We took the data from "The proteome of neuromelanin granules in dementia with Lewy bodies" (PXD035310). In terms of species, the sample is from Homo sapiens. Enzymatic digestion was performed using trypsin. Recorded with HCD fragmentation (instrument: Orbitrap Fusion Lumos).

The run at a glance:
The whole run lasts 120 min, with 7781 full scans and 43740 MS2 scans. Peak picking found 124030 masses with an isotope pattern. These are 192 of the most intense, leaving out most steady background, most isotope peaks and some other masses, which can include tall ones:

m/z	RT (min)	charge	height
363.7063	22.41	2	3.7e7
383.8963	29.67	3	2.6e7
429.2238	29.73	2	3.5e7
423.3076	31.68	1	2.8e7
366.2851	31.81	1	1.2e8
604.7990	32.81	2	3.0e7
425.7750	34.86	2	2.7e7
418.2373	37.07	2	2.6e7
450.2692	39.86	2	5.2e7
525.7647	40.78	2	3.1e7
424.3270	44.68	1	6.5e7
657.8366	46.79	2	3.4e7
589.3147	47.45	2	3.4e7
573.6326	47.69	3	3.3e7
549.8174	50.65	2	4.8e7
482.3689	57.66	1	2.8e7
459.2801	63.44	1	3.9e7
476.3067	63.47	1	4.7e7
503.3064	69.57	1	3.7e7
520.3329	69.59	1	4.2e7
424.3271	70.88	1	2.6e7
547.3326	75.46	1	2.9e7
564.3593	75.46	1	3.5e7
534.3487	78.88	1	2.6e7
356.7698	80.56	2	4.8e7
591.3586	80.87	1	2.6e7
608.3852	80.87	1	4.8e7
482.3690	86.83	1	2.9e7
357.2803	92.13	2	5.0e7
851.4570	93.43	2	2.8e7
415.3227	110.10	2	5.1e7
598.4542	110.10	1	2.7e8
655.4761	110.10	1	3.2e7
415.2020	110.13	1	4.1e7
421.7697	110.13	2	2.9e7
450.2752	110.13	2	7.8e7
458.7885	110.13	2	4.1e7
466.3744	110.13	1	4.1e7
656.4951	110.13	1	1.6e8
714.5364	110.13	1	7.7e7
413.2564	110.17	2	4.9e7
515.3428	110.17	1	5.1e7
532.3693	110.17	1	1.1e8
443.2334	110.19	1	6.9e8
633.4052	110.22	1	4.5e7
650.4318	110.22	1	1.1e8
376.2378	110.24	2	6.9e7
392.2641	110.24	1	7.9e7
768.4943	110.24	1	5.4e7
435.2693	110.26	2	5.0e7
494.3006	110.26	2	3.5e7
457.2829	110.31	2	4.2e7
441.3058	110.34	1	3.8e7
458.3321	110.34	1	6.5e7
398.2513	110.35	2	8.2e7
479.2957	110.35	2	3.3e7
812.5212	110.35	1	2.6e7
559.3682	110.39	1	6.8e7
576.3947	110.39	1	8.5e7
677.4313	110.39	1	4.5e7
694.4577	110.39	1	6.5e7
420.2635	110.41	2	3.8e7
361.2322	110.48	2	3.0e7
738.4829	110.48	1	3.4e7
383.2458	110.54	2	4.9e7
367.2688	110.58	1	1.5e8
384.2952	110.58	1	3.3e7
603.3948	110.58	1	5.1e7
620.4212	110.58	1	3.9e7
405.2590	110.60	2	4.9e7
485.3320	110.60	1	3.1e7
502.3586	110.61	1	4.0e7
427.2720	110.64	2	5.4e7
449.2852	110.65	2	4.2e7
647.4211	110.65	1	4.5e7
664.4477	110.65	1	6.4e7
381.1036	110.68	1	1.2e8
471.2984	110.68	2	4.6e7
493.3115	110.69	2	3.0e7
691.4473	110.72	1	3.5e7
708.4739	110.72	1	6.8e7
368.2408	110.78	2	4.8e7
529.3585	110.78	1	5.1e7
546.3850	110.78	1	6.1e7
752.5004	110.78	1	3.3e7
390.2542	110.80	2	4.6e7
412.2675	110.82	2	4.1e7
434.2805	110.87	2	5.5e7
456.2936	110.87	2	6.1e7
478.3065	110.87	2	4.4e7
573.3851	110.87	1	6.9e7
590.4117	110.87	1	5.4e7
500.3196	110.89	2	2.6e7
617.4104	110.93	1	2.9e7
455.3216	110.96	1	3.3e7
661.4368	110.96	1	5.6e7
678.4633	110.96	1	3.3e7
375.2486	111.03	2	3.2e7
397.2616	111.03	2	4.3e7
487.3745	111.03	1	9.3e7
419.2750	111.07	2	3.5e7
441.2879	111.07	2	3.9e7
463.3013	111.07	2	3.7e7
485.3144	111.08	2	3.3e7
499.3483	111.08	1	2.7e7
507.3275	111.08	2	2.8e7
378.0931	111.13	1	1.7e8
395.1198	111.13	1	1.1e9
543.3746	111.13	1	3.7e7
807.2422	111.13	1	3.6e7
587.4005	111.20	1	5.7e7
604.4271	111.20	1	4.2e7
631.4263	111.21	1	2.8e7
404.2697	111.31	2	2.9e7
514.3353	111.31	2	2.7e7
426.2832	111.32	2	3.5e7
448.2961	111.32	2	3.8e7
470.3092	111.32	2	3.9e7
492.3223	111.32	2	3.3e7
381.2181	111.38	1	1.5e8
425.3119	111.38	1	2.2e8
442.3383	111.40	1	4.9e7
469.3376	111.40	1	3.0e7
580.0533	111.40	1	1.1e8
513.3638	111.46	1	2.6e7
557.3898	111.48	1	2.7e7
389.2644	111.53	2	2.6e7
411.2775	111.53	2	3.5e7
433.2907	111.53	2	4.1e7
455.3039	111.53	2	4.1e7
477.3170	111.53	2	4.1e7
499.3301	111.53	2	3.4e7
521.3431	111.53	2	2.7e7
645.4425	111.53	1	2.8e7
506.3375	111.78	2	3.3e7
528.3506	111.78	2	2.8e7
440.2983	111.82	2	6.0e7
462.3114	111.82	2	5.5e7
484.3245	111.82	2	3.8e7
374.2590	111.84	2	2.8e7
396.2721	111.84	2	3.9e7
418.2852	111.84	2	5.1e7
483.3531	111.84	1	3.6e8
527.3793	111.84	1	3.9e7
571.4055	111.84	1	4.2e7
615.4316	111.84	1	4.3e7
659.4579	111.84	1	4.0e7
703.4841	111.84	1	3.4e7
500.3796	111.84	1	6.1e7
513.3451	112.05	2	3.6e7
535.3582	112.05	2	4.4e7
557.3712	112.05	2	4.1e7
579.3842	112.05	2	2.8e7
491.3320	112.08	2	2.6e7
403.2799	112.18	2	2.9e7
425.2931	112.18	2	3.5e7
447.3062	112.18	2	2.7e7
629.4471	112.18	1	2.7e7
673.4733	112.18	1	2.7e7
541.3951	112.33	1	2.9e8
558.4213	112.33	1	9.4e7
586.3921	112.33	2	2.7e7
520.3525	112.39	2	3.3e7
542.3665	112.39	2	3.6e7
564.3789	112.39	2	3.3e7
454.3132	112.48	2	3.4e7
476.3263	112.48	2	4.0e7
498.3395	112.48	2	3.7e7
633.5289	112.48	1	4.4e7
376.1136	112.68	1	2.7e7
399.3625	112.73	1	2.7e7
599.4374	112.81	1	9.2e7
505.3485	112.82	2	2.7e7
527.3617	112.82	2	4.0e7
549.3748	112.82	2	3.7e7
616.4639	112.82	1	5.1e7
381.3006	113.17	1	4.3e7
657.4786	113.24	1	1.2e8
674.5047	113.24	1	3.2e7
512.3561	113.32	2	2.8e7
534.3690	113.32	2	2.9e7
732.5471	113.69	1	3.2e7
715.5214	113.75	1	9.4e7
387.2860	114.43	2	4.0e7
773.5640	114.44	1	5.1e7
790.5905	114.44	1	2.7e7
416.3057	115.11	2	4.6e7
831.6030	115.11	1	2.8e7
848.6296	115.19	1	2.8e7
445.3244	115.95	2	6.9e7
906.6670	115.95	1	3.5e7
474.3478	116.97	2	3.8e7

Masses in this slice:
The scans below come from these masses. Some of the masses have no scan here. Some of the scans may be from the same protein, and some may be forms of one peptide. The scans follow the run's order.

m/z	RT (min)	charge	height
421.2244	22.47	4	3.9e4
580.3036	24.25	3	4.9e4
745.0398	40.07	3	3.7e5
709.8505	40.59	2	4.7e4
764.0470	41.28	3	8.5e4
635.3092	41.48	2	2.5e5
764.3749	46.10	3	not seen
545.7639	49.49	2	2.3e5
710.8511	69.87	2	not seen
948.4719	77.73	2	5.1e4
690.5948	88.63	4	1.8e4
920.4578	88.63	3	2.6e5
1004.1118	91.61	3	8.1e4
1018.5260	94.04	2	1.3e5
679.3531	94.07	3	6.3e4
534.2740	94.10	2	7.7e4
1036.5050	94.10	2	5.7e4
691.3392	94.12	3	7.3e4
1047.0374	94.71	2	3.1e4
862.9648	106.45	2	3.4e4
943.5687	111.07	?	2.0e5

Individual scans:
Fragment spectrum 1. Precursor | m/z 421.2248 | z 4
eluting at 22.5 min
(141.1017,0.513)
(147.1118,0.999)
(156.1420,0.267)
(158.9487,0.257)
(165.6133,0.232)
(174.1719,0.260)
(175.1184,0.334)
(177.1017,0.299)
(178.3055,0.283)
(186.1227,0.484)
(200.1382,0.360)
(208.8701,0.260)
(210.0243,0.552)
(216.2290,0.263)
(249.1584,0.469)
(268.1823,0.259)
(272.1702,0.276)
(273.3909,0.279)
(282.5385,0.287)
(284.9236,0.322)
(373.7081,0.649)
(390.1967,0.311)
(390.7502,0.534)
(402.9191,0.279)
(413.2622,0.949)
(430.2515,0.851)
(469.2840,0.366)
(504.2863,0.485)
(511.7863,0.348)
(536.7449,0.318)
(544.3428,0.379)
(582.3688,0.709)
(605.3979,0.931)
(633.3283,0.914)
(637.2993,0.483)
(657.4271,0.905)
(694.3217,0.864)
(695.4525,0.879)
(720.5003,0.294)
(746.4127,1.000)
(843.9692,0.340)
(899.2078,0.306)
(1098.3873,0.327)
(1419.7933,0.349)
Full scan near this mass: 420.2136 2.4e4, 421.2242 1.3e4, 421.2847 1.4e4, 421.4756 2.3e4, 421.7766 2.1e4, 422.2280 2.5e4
Ions assigned: y1 +K 147.11 | y4 +SNR 504.29 | y5 +E 633.33 | y6 +L 746.41 | y6++ 373.71 | y7++ +I 430.25 | y8++ +Y 511.79
Assignment: VKEESSYILESNRK
How sure: 90%

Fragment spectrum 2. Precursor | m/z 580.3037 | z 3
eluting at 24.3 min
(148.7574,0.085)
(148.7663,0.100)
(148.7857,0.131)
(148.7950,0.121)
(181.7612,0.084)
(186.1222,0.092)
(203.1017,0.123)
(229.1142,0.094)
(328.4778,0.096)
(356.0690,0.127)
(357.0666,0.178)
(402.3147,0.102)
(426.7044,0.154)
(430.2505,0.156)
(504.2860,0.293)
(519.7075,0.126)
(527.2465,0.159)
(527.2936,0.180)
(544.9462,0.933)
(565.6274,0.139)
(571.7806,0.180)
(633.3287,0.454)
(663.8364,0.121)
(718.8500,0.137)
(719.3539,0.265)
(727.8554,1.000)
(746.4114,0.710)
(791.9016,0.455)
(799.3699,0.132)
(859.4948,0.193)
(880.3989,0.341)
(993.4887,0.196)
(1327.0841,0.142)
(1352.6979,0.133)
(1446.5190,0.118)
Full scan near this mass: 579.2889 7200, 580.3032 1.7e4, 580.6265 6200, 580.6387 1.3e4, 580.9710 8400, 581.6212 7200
Compared with scan 1, this peptide measures about 57.02 Da heavier. The peaks in common include that scan's y4, y5, y6 and y7++.
Ions assigned: y4 504.29 | y5 +E 633.33 | y6 +L 746.41 | y7 +I 859.49 | y7++ 430.25 | y12++ 727.86 | y13++ +K 791.90 | b7 880.40 | b8 +I 993.49 | b12++ 718.85
Assignment: [+57.0215]-VKEESSYILESNRK
How sure: 85%

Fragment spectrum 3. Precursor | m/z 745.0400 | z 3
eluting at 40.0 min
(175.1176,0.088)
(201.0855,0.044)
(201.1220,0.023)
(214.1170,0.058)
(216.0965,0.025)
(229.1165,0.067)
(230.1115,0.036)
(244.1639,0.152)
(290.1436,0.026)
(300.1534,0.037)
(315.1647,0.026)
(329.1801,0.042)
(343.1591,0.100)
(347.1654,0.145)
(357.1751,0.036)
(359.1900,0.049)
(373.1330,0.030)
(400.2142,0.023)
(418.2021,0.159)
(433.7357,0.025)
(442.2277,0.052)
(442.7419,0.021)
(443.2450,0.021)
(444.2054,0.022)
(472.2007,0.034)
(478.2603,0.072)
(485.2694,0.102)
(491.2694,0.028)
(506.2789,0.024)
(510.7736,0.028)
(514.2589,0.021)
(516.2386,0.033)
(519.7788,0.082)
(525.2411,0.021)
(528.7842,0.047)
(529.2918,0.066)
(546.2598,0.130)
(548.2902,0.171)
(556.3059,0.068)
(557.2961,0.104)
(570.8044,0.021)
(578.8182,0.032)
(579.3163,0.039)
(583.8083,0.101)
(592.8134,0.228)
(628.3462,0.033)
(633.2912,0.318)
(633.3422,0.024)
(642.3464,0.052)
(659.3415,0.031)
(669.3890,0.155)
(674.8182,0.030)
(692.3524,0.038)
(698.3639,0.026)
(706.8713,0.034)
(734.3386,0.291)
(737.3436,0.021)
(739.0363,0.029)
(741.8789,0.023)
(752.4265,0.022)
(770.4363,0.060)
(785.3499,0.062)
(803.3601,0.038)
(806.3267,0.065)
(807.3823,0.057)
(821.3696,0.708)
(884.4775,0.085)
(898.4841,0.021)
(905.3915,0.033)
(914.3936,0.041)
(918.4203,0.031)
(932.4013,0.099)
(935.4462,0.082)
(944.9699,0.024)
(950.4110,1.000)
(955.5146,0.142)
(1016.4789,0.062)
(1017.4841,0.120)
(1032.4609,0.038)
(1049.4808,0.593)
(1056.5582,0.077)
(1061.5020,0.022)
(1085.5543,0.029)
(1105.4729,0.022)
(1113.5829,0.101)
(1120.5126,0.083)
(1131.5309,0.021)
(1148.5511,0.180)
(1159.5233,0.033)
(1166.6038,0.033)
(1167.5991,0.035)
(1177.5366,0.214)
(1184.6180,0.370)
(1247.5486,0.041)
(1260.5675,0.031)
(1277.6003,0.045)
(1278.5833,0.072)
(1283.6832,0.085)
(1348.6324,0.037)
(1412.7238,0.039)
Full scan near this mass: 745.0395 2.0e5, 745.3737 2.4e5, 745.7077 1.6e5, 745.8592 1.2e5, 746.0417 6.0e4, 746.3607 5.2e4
Ions assigned: y1 +R 175.12 | y2 +D 290.14 | y3 +G 347.17 | y4 +A 418.20 | y5 +Q 546.26 | y6 +S 633.29 | y7 +T 734.34 | y8 +S 821.37 | y9 +E 950.41 | y10 +V 1049.48 | y10++ 525.24 | y11 +A 1120.51 | y12 +G 1177.54 | y13 +T 1278.58 | y21++ 1017.48 | b3 +KAE 329.18 | b5 +GV 485.27 | b6 +A 556.31 | b7 +L 669.39 | b8 +T 770.44 | b9 +N 884.48 | b9++ 442.74 | b10 +A 955.51 | b10++ 478.26 | b11 +T 1056.56 | b11++ 528.78 | b12 +G 1113.58 | b12++ 557.30 | b13 +A 1184.62 | b13++ 592.81 | b14 +V 1283.68 | b14++ 642.35 | b15 +E 1412.72 | b15++ 706.87 | y8-H2O 803.36 | y9-H2O 932.40 | y10-NH3 1032.46 | y10-H2O++ 516.24 | y12-H2O 1159.52 | y13-H2O 1260.57 | b8-H2O 752.43 | b9-H2O++ 433.74 | b11-H2O++ 519.78 | b12-H2O++ 548.29 | b13-H2O 1166.60 | b13-NH3 1167.60 | b13-H2O++ 583.81 | b14-H2O++ 633.34 | precursor-H2O+++ 739.04 | internal AE 201.09 | internal VE-CO 201.12 | internal TN 216.10 | internal VE 229.12 | internal ATG 230.11 | internal AVE 300.15 | internal AEGV 357.18 | internal ALTN 400.21 | b9++ M+1 443.25
Assignment: KAEGVALTNATGAVESTSQAGDR
How sure: 99%

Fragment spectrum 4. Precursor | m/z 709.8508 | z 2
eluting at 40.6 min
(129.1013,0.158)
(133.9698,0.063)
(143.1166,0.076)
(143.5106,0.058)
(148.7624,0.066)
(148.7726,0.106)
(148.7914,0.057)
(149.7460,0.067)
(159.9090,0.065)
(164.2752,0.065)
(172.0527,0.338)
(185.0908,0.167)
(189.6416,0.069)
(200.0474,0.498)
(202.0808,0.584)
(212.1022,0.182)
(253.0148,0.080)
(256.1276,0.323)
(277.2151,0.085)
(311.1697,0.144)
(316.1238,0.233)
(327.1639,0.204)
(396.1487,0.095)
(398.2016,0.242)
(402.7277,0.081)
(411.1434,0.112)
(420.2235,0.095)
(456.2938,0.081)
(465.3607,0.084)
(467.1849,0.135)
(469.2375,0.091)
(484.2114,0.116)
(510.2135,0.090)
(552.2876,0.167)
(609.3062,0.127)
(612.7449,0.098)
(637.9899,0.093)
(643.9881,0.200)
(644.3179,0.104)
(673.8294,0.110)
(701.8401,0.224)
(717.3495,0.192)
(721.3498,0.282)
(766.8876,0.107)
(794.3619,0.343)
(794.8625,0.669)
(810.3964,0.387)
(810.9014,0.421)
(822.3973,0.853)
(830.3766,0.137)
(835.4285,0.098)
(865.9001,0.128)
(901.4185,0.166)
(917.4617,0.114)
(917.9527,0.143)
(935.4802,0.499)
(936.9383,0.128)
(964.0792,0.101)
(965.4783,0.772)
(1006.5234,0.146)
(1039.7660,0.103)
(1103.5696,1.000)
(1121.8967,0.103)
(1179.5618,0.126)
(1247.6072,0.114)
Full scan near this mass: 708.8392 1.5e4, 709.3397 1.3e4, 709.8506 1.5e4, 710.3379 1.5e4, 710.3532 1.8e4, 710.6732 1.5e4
Ions assigned: y3 +C[+57.0215]LK 420.22 | y6 +TAE 721.35 | y7 +T 822.40 | y8 +I 935.48 | y9 +A 1006.52 | y10 +P 1103.57 | y10++ 552.29 | y11++ +N 609.31 | b2 +SN 202.08 | b3 +N 316.12 | b5 +PA 484.21 | y1-H2O 129.10 | y8-H2O 917.46 | b4-NH3 396.15 | b5-NH3 467.18
Assignment: SNNPAITTAEC[+57.0215]LK
How sure: 99%

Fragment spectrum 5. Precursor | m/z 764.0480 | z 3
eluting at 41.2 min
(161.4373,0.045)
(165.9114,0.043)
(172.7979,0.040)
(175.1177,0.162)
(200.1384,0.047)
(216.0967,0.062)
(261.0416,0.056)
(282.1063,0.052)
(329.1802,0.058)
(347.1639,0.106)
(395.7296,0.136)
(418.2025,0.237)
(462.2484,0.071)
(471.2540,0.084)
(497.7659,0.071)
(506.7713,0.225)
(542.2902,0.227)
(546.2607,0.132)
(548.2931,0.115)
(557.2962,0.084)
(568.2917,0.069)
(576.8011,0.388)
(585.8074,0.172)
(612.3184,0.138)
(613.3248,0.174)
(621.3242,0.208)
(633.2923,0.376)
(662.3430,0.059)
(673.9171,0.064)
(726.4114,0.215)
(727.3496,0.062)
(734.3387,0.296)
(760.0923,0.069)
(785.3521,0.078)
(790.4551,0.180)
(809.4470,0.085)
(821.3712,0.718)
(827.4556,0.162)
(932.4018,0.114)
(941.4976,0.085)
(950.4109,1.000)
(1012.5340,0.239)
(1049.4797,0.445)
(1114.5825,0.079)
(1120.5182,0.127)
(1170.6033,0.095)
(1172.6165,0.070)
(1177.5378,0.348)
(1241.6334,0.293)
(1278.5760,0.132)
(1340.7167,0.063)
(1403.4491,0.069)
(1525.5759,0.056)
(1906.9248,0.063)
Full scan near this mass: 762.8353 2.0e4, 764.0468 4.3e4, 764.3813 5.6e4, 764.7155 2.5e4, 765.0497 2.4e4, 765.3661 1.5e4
Against scan 3, the neutral mass is about 57.02 Da heavier. The peaks in common include that scan's y6, y7, y8, y9, y10, y11, y12 and y13. Moved by the same mass: that scan's b5 to 542.29, b6 to 613.32, b7 to 726.41, b8 to 827.46, b9 to 941.50.
Ions assigned: y1 +R 175.12 | y3 +GD 347.16 | y4 +A 418.20 | y5 +Q 546.26 | y6 +S 633.29 | y7 +T 734.34 | y8 +S 821.37 | y9 +E 950.41 | y10 +V 1049.48 | y11 +A 1120.52 | y12 +G 1177.54 | y13 +T 1278.58 | b5 542.29 | b6 +A 613.32 | b7 +L 726.41 | b8 +T 827.46 | b9 +N 941.50 | b9++ 471.25 | b10 +A 1012.53 | b10++ 506.77 | b11++ +T 557.30 | b12 +G 1170.60 | b12++ 585.81 | b13 +A 1241.63 | b13++ 621.32 | b14 +V 1340.72 | y9-H2O 932.40 | b8-H2O 809.45 | b9-H2O++ 462.25 | b10-H2O++ 497.77 | b11-H2O++ 548.29 | b12-H2O++ 576.80 | b13-H2O++ 612.32 | b14-NH3++ 662.34 | internal TN 216.10 | internal LTN 329.18
Assignment: [+57.0215]-KAEGVALTNATGAVESTSQAGDR
How sure: 55%
Also possible: KAE[+57.0215]GVALTNATGAVESTSQAGDR [10%]
The peaks do not settle the modification site.

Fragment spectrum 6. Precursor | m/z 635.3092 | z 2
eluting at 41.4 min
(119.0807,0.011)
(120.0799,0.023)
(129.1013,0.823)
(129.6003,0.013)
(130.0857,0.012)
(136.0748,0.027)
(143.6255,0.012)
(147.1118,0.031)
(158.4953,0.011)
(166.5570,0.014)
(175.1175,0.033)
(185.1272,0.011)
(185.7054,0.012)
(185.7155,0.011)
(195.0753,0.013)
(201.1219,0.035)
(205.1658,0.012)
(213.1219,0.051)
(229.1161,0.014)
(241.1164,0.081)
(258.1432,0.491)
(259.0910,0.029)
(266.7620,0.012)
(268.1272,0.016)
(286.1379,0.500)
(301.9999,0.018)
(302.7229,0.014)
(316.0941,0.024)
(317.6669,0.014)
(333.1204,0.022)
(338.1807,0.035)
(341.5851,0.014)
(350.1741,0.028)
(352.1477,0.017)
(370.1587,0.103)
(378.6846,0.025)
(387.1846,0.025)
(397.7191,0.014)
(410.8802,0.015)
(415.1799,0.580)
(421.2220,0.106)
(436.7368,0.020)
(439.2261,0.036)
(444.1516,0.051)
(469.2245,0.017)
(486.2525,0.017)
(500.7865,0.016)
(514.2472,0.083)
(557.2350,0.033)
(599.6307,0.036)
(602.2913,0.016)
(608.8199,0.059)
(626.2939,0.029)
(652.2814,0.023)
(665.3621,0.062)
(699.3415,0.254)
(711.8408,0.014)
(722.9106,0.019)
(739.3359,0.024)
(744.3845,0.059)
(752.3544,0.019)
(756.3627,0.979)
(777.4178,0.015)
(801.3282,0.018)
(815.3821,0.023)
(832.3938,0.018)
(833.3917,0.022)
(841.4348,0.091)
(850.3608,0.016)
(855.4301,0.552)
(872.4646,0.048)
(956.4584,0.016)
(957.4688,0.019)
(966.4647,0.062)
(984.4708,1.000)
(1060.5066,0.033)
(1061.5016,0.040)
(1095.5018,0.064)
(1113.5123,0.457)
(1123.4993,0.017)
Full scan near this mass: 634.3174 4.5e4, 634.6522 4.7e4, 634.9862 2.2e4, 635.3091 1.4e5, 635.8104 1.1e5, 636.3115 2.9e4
Ions assigned: y1 +R 175.12 | y2 +Y 338.18 | y3 +T 439.23 | y4 +Y 602.29 | y5 +P 699.34 | y5++ 350.17 | y6 +G 756.36 | y6++ 378.68 | y7 +V 855.43 | y8 +E 984.47 | y9 +E 1113.51 | b2 +[+57.0215]-VE 286.14 | b3 +E 415.18 | b4 +V 514.25 | b9 1095.50 | y6-NH3 739.34 | y8-H2O 966.46 | b2-H2O 268.13 | a1 129.10 | a2 258.14 | a3 387.18 | a4 486.25 | precursor-H2O++ 626.29 | internal EV-CO 201.12 | internal EV 229.12 | internal EE 259.09 | imm Y 136.07
Assignment: [+57.0215]-VEEVGPYTYR
How sure: 85%

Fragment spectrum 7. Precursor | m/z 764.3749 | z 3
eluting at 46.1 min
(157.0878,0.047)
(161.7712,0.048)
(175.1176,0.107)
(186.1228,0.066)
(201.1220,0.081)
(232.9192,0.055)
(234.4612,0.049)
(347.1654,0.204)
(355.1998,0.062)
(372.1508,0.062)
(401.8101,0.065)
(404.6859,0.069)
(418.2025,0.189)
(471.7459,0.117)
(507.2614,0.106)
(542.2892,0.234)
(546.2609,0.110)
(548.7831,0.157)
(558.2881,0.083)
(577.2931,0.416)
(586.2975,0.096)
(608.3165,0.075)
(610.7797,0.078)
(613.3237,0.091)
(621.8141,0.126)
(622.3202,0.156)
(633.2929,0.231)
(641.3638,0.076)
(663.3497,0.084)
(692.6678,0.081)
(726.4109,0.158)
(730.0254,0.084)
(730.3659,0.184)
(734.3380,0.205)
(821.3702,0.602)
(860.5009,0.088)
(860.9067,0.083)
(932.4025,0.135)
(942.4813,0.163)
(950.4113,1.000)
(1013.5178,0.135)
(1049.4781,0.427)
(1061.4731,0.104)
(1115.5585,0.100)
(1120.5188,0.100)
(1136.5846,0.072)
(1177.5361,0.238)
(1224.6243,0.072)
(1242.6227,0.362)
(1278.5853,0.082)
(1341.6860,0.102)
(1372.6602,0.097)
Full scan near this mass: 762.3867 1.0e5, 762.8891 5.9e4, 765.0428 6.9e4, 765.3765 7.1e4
Against scan 3, this peptide measures about 58.00 Da heavier. Shared peaks include scan 3's y6, y7, y8, y9, y10, y11, y12 and y13. Shifted by that mass, divided by the ion's charge: scan 3's b9 to 942.48, b9++ to 471.75, b10 to 1013.52, b10++ to 507.26, b12++ to 586.30.
Ions assigned: y1 +R 175.12 | y3 +GD 347.17 | y4 +A 418.20 | y5 +Q 546.26 | y6 +S 633.29 | y7 +T 734.34 | y8 +S 821.37 | y9 +E 950.41 | y10 +V 1049.48 | y11 +A 1120.52 | y12 +G 1177.54 | y13 +T 1278.59 | b9 942.48 | b9++ 471.75 | b10 +A 1013.52 | b10++ 507.26 | b12++ +TG 586.30 | b13 +A 1242.62 | b13++ 621.81 | b14 +V 1341.69 | y9-H2O 932.40 | b7-H2O++ 355.20 | b11-H2O++ 548.78 | b12-H2O++ 577.29 | b13-H2O 1224.62 | internal QAGD 372.15 | b13++ M+1 622.32
Assignment: K[+58.0055]AEGVALTNATGAVESTSQAGDR
How sure: 65%

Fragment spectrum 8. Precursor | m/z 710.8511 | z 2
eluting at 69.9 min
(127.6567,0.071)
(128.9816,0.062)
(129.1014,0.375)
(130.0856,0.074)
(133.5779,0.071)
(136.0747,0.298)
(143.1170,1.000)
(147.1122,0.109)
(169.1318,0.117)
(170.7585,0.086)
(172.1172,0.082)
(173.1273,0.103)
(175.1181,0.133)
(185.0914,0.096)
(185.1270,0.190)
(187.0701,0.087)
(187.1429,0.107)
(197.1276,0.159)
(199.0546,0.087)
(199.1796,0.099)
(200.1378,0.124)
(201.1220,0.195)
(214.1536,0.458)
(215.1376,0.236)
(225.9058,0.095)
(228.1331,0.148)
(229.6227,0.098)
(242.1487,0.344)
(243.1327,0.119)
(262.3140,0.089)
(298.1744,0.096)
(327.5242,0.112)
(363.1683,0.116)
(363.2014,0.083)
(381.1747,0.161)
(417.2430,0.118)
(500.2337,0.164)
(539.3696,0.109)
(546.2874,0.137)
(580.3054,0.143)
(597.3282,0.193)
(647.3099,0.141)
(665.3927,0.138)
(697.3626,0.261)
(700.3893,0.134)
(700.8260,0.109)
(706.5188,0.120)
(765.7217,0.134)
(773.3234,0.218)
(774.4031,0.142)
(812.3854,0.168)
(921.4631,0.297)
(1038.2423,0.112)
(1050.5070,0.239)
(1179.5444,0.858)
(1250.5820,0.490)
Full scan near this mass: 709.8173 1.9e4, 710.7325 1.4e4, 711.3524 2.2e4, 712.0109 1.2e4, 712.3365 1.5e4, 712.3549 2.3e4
Ions assigned: y1 +R 175.12 | y3 +LE 417.24 | y4 +E 546.29 | y6 +EV 774.40 | y7 +F 921.46 | y8 +E 1050.51 | y9 +E 1179.54 | y10 +A 1250.58 | b2 +[+57.0215]-IA 242.15 | b4 +EE 500.23 | a1 143.12 | a2 214.15 | internal EL-CO 215.14 | internal EL 243.13
Assignment: [+57.0215]-IAEEFEVELER
How sure: 85%

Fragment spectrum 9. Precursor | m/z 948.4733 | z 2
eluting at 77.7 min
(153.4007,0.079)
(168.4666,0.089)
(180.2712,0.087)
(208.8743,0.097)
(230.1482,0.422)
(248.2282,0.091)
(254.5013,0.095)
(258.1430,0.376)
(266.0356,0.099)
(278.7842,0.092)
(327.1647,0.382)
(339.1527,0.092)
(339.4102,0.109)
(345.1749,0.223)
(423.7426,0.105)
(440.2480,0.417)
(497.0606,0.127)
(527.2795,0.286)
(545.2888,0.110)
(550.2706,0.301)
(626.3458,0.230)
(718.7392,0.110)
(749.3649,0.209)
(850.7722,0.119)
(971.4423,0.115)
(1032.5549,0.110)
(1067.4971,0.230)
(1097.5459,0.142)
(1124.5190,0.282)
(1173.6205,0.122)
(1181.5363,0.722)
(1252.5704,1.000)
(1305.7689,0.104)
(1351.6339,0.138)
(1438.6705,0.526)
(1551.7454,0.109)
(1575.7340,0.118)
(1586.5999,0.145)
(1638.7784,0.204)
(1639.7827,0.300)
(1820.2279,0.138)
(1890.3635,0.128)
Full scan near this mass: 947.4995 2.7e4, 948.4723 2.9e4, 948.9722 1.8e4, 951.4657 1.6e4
Ions assigned: no assignments
Assignment: no reliable match

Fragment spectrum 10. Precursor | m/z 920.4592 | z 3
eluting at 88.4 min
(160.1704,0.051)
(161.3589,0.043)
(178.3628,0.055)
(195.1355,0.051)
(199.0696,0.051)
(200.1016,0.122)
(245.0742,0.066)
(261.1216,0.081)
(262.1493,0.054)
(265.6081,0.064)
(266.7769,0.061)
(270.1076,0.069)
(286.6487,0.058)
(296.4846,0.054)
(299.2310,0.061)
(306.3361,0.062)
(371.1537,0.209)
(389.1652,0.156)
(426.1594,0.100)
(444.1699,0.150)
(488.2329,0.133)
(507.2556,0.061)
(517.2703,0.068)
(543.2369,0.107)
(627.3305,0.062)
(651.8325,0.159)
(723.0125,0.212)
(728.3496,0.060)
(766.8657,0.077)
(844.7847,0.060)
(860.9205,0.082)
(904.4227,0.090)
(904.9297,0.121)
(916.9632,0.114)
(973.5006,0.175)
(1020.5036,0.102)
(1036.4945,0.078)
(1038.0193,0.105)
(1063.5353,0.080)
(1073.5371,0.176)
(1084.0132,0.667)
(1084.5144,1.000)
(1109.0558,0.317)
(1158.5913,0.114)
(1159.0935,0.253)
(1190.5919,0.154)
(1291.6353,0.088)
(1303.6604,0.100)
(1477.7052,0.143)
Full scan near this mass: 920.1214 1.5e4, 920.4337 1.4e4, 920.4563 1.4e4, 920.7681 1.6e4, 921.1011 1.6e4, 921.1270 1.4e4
Ions assigned: y11 1190.59 | y12 +T 1291.64 | y14 +AD 1477.71 | y17++ +LEI 916.96 | y18++ +I 973.50 | y19++ +E 1038.02 | y20++ +A 1073.54 | y21++ +A 1109.06 | y22++ +V 1158.59 | b2 +ED 245.07 | b4 +AQ 444.17 | b5 +V 543.24 | b4-H2O 426.16 | y22++ M+1 1159.09
Assignment: EDAQVAAEILEIADTPSGDKTSLETR
How sure: 90%

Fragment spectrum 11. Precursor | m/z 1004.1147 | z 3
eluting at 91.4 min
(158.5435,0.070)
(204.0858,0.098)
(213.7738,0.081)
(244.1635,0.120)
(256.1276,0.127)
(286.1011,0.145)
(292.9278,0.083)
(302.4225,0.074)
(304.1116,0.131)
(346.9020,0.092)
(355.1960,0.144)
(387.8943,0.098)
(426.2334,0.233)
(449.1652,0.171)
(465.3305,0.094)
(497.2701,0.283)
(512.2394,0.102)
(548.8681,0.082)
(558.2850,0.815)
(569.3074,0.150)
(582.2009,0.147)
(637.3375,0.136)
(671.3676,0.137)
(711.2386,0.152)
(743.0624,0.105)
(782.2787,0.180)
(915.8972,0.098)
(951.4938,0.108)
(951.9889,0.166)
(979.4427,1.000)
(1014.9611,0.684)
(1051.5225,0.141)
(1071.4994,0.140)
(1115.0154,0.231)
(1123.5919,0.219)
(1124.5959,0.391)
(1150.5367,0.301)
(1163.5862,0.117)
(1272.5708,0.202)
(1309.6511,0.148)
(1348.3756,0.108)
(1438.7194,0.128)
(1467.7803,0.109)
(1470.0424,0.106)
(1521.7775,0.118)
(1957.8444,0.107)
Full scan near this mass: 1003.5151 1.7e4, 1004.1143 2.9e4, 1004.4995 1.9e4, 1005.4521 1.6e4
Ions assigned: y5 637.34 | y8 +WEV 1051.52 | y16++ 979.44 | y17++ +A 1014.96 | y18++ +L 1071.50 | y19++ +S 1115.02 | y20++ +A 1150.54 | y22++ +DE 1272.57 | b3 +[+42.0106]-SSS 304.11 | b5 +YD 582.20 | b6 +E 711.24 | b7 +A 782.28 | b3-H2O 286.10 | b4-H2O 449.17
Assignment: [+42.0106]-SSSYDEASLAPEETTDSFWEVGNYKR
How sure: 90%

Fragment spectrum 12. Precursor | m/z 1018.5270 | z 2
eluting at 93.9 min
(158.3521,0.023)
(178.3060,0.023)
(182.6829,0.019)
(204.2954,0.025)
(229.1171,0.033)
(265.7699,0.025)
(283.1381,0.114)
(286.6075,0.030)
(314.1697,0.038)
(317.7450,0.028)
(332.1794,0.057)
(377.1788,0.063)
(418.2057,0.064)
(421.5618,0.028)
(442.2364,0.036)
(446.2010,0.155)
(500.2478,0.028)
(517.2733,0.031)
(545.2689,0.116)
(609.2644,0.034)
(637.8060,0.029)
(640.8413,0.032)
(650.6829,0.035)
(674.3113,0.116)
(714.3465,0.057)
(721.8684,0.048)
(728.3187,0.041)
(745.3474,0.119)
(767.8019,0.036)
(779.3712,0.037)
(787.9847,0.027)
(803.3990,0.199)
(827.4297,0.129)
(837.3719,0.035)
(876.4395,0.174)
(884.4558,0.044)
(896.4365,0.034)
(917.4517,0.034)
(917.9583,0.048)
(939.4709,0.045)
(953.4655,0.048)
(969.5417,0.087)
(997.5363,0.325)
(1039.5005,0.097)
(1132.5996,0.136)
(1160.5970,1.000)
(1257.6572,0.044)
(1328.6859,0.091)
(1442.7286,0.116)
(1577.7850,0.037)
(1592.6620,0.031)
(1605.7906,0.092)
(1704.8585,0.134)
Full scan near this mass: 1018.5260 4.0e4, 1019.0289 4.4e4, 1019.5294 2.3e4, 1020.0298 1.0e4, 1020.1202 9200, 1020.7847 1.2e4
Ions assigned: y3 +EAI 332.18 | y8 876.44 | y9 +Y 1039.50 | b4 442.24 | b7 +SGQ 714.35 | b8 +L 827.43 | b9 +G 884.46 | b10 +L 997.54 | b11 +Y 1160.60 | b12 +P 1257.66 | b13 +A 1328.69 | b14 +N 1442.73 | b14++ 721.87 | b15 +Y 1605.79 | b15++ 803.40 | b16 +V 1704.86 | b17++ +E 917.45 | y3-H2O 314.17 | y15-NH3 1577.79 | a10 969.54 | a11 1132.60 | internal LD 229.12 | internal PAN 283.14 | internal NYV 377.18 | internal YPAN 446.20 | internal PANYV 545.27 | internal PANYVE 674.31 | b17++ M+1 917.96
Assignment: GRLDSGQLGLYPANYVEAI
How sure: 99%

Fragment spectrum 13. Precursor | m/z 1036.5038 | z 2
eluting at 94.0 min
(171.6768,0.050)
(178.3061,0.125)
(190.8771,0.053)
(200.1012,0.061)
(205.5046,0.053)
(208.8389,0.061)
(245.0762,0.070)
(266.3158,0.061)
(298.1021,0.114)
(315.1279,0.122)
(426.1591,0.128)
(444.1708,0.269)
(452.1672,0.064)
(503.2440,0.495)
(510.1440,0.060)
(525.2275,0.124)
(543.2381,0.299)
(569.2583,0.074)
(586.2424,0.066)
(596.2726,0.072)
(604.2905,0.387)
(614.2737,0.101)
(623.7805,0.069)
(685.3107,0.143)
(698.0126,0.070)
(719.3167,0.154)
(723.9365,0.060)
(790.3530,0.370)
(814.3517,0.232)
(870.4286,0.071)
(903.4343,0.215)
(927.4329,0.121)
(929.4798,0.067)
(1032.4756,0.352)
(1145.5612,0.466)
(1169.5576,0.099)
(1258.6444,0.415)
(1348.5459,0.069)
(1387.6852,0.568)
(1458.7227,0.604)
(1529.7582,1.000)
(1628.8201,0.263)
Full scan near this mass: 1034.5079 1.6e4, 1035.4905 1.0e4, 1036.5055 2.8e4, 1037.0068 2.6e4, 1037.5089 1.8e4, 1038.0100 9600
Compared with scan 10, this peptide measures about 687.36 Da lighter. Shared peaks include scan 10's b2, b4 and b5. Shifted by that mass: scan 10's y14 to 790.35 (y8 here).
Ions assigned: y5 503.24 | y6 +T 604.29 | y7 +D 719.32 | y8 +A 790.35 | y9 +I 903.43 | y10 +E 1032.48 | y11 +L 1145.56 | y12 +I 1258.64 | y13 +E 1387.69 | y14 +A 1458.72 | y15 +A 1529.76 | y16 +V 1628.82 | b2 +ED 245.08 | b4 +AQ 444.17 | b5 +V 543.24 | b6 +A 614.27 | b7 +A 685.31 | b8 +E 814.35 | b9 +I 927.43 | b11 +LE 1169.56 | y17-NH3++ 870.43 | b3-H2O 298.10 | b4-H2O 426.16 | b5-H2O 525.23 | internal AQ 200.10 | internal DAQ 315.13
Assignment: EDAQVAAEILEIADTPSGDK
How sure: 99%

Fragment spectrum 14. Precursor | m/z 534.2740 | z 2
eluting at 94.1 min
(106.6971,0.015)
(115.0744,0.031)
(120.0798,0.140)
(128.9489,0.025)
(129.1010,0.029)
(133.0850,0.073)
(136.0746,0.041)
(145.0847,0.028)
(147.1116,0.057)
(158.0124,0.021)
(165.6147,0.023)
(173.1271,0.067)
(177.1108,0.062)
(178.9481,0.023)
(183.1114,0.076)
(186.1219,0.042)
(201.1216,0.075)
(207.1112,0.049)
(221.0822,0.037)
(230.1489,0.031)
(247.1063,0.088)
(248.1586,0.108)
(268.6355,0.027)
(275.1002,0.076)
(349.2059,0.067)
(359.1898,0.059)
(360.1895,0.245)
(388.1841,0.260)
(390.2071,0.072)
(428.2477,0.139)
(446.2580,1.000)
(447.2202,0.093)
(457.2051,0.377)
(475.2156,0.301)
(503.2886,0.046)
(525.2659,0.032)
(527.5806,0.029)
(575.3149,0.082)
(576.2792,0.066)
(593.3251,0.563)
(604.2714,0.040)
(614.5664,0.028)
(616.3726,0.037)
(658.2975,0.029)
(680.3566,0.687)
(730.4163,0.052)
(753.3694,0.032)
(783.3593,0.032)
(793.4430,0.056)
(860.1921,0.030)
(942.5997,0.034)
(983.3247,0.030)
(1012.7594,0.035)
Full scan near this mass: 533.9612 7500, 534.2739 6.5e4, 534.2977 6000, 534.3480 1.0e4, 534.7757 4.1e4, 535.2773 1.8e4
Ions assigned: y1 +K 147.11 | y5 593.33 | y6 +S 680.36 | b4 388.18 | b5 +S 475.22 | y1-H2O 129.10 | y2-CH4SO 230.15 | y5-H2O 575.31 | b5-H2O 457.21 | precursor-H2O++ 525.27 | internal SL-CO 173.13 | internal SL-H2O 183.11 | internal GK 186.12 | internal SL 201.12 | internal LVSM[+15.9949] 447.22
Assignment: SGKDSLVSM[+15.9949]K
How sure: 65%

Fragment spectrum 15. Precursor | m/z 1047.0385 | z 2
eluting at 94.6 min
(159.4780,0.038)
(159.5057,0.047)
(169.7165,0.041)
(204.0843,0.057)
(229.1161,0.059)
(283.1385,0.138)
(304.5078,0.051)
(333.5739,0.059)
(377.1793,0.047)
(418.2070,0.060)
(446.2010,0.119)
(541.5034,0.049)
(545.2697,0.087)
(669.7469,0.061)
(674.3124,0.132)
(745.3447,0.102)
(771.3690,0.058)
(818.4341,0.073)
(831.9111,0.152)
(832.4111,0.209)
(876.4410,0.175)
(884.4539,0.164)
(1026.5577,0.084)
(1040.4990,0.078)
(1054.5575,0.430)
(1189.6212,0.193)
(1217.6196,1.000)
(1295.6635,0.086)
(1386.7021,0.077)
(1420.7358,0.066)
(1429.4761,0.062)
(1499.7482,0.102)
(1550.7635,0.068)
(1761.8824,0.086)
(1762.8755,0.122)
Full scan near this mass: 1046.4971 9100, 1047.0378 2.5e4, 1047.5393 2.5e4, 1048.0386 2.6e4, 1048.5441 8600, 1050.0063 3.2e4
Ions assigned: y8 876.44 | b7 771.37 | b8 +L 884.45 | b10 +GL 1054.56 | b11 +Y 1217.62 | b14 +PAN 1499.75 | b15++ +Y 831.91 | b16 +V 1761.88 | a10 1026.56 | a11 1189.62 | internal LD 229.12 | internal PAN 283.14 | internal NYV 377.18 | internal YPAN 446.20 | internal PANYV 545.27 | internal PANYVE 674.31 | b15++ M+1 832.41 | b16 M+1 1762.88
Assignment: [+57.0215]-GRLDSGQLGLYPANYVEAI
How sure: 25%

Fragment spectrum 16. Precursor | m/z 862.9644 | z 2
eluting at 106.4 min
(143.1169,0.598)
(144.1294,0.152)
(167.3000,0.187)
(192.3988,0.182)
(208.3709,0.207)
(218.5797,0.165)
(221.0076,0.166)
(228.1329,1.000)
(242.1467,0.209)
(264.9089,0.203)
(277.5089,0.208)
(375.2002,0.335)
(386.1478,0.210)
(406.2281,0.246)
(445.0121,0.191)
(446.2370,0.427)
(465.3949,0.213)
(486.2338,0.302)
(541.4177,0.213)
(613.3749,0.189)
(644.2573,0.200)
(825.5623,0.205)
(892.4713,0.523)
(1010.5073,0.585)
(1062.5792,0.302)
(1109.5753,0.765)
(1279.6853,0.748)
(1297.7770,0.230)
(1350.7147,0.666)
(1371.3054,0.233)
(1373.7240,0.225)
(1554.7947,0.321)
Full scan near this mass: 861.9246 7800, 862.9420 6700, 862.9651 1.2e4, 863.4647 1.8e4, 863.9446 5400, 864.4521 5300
Ions assigned: y4 406.23 | y9 1010.51 | y10 +V 1109.58 | y12 +GL 1279.69 | y13 +A 1350.71 | y15 +GF 1554.79 | b2 +[+57.0215]-LG 228.13 | b3 +F 375.20 | b4 +A 446.24 | a1 143.12 | internal AGL 242.15
Assignment: [+57.0215]-LGFAGLVQEISFGTTK
How sure: 35%

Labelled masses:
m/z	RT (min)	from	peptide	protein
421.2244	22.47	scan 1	VKEESSYILESNRK	RUFY3
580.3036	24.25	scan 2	[+57.0215]-VKEESSYILESNRK	RUFY3
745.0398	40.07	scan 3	KAEGVALTNATGAVESTSQAGDR	PACSIN1
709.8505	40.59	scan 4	SNNPAITTAEC[+57.0215]LK	PNMA1
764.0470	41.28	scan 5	[+57.0215]-KAEGVALTNATGAVESTSQAGDR (uncertain)	PACSIN1, if the peptide is right
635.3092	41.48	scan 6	[+57.0215]-VEEVGPYTYR	SCARB2
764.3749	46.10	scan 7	K[+58.0055]AEGVALTNATGAVESTSQAGDR (uncertain)	PACSIN1, if the peptide is right
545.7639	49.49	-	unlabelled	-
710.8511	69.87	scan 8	[+57.0215]-IAEEFEVELER	PC
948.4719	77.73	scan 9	unlabelled	-
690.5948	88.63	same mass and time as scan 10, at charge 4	EDAQVAAEILEIADTPSGDKTSLETR	ANXA6
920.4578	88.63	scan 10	EDAQVAAEILEIADTPSGDKTSLETR	ANXA6
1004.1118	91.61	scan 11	[+42.0106]-SSSYDEASLAPEETTDSFWEVGNYKR	PACSIN1
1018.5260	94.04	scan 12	GRLDSGQLGLYPANYVEAI	PACSIN1
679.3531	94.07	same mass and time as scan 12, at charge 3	GRLDSGQLGLYPANYVEAI	PACSIN1
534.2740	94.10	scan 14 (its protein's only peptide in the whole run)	SGKDSLVSM[+15.9949]K (uncertain)	LRGUK, if the peptide is right (rests on one peptide)
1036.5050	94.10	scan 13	EDAQVAAEILEIADTPSGDK	ANXA6
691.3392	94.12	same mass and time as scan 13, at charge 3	EDAQVAAEILEIADTPSGDK	ANXA6
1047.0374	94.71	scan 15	[+57.0215]-GRLDSGQLGLYPANYVEAI (only a guess)	PACSIN1, if the peptide is right
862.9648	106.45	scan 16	[+57.0215]-LGFAGLVQEISFGTTK (only a guess)	CCT5, if the peptide is right
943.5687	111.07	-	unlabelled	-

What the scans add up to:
- Scans 3, 11 and 12: 3 peptides of Protein kinase C and casein kinase substrate in neurons protein 1 (PACSIN1, Q9BY11). These scans cover residues 2-27, 322-344 and 426-444 of its 444 residues. Scans 5, 7 and 15 may belong here too.
- Scans 10 and 13: 2 peptides of Annexin A6 (ANXA6, P08133). These scans cover residues 521-546 of its 673 residues.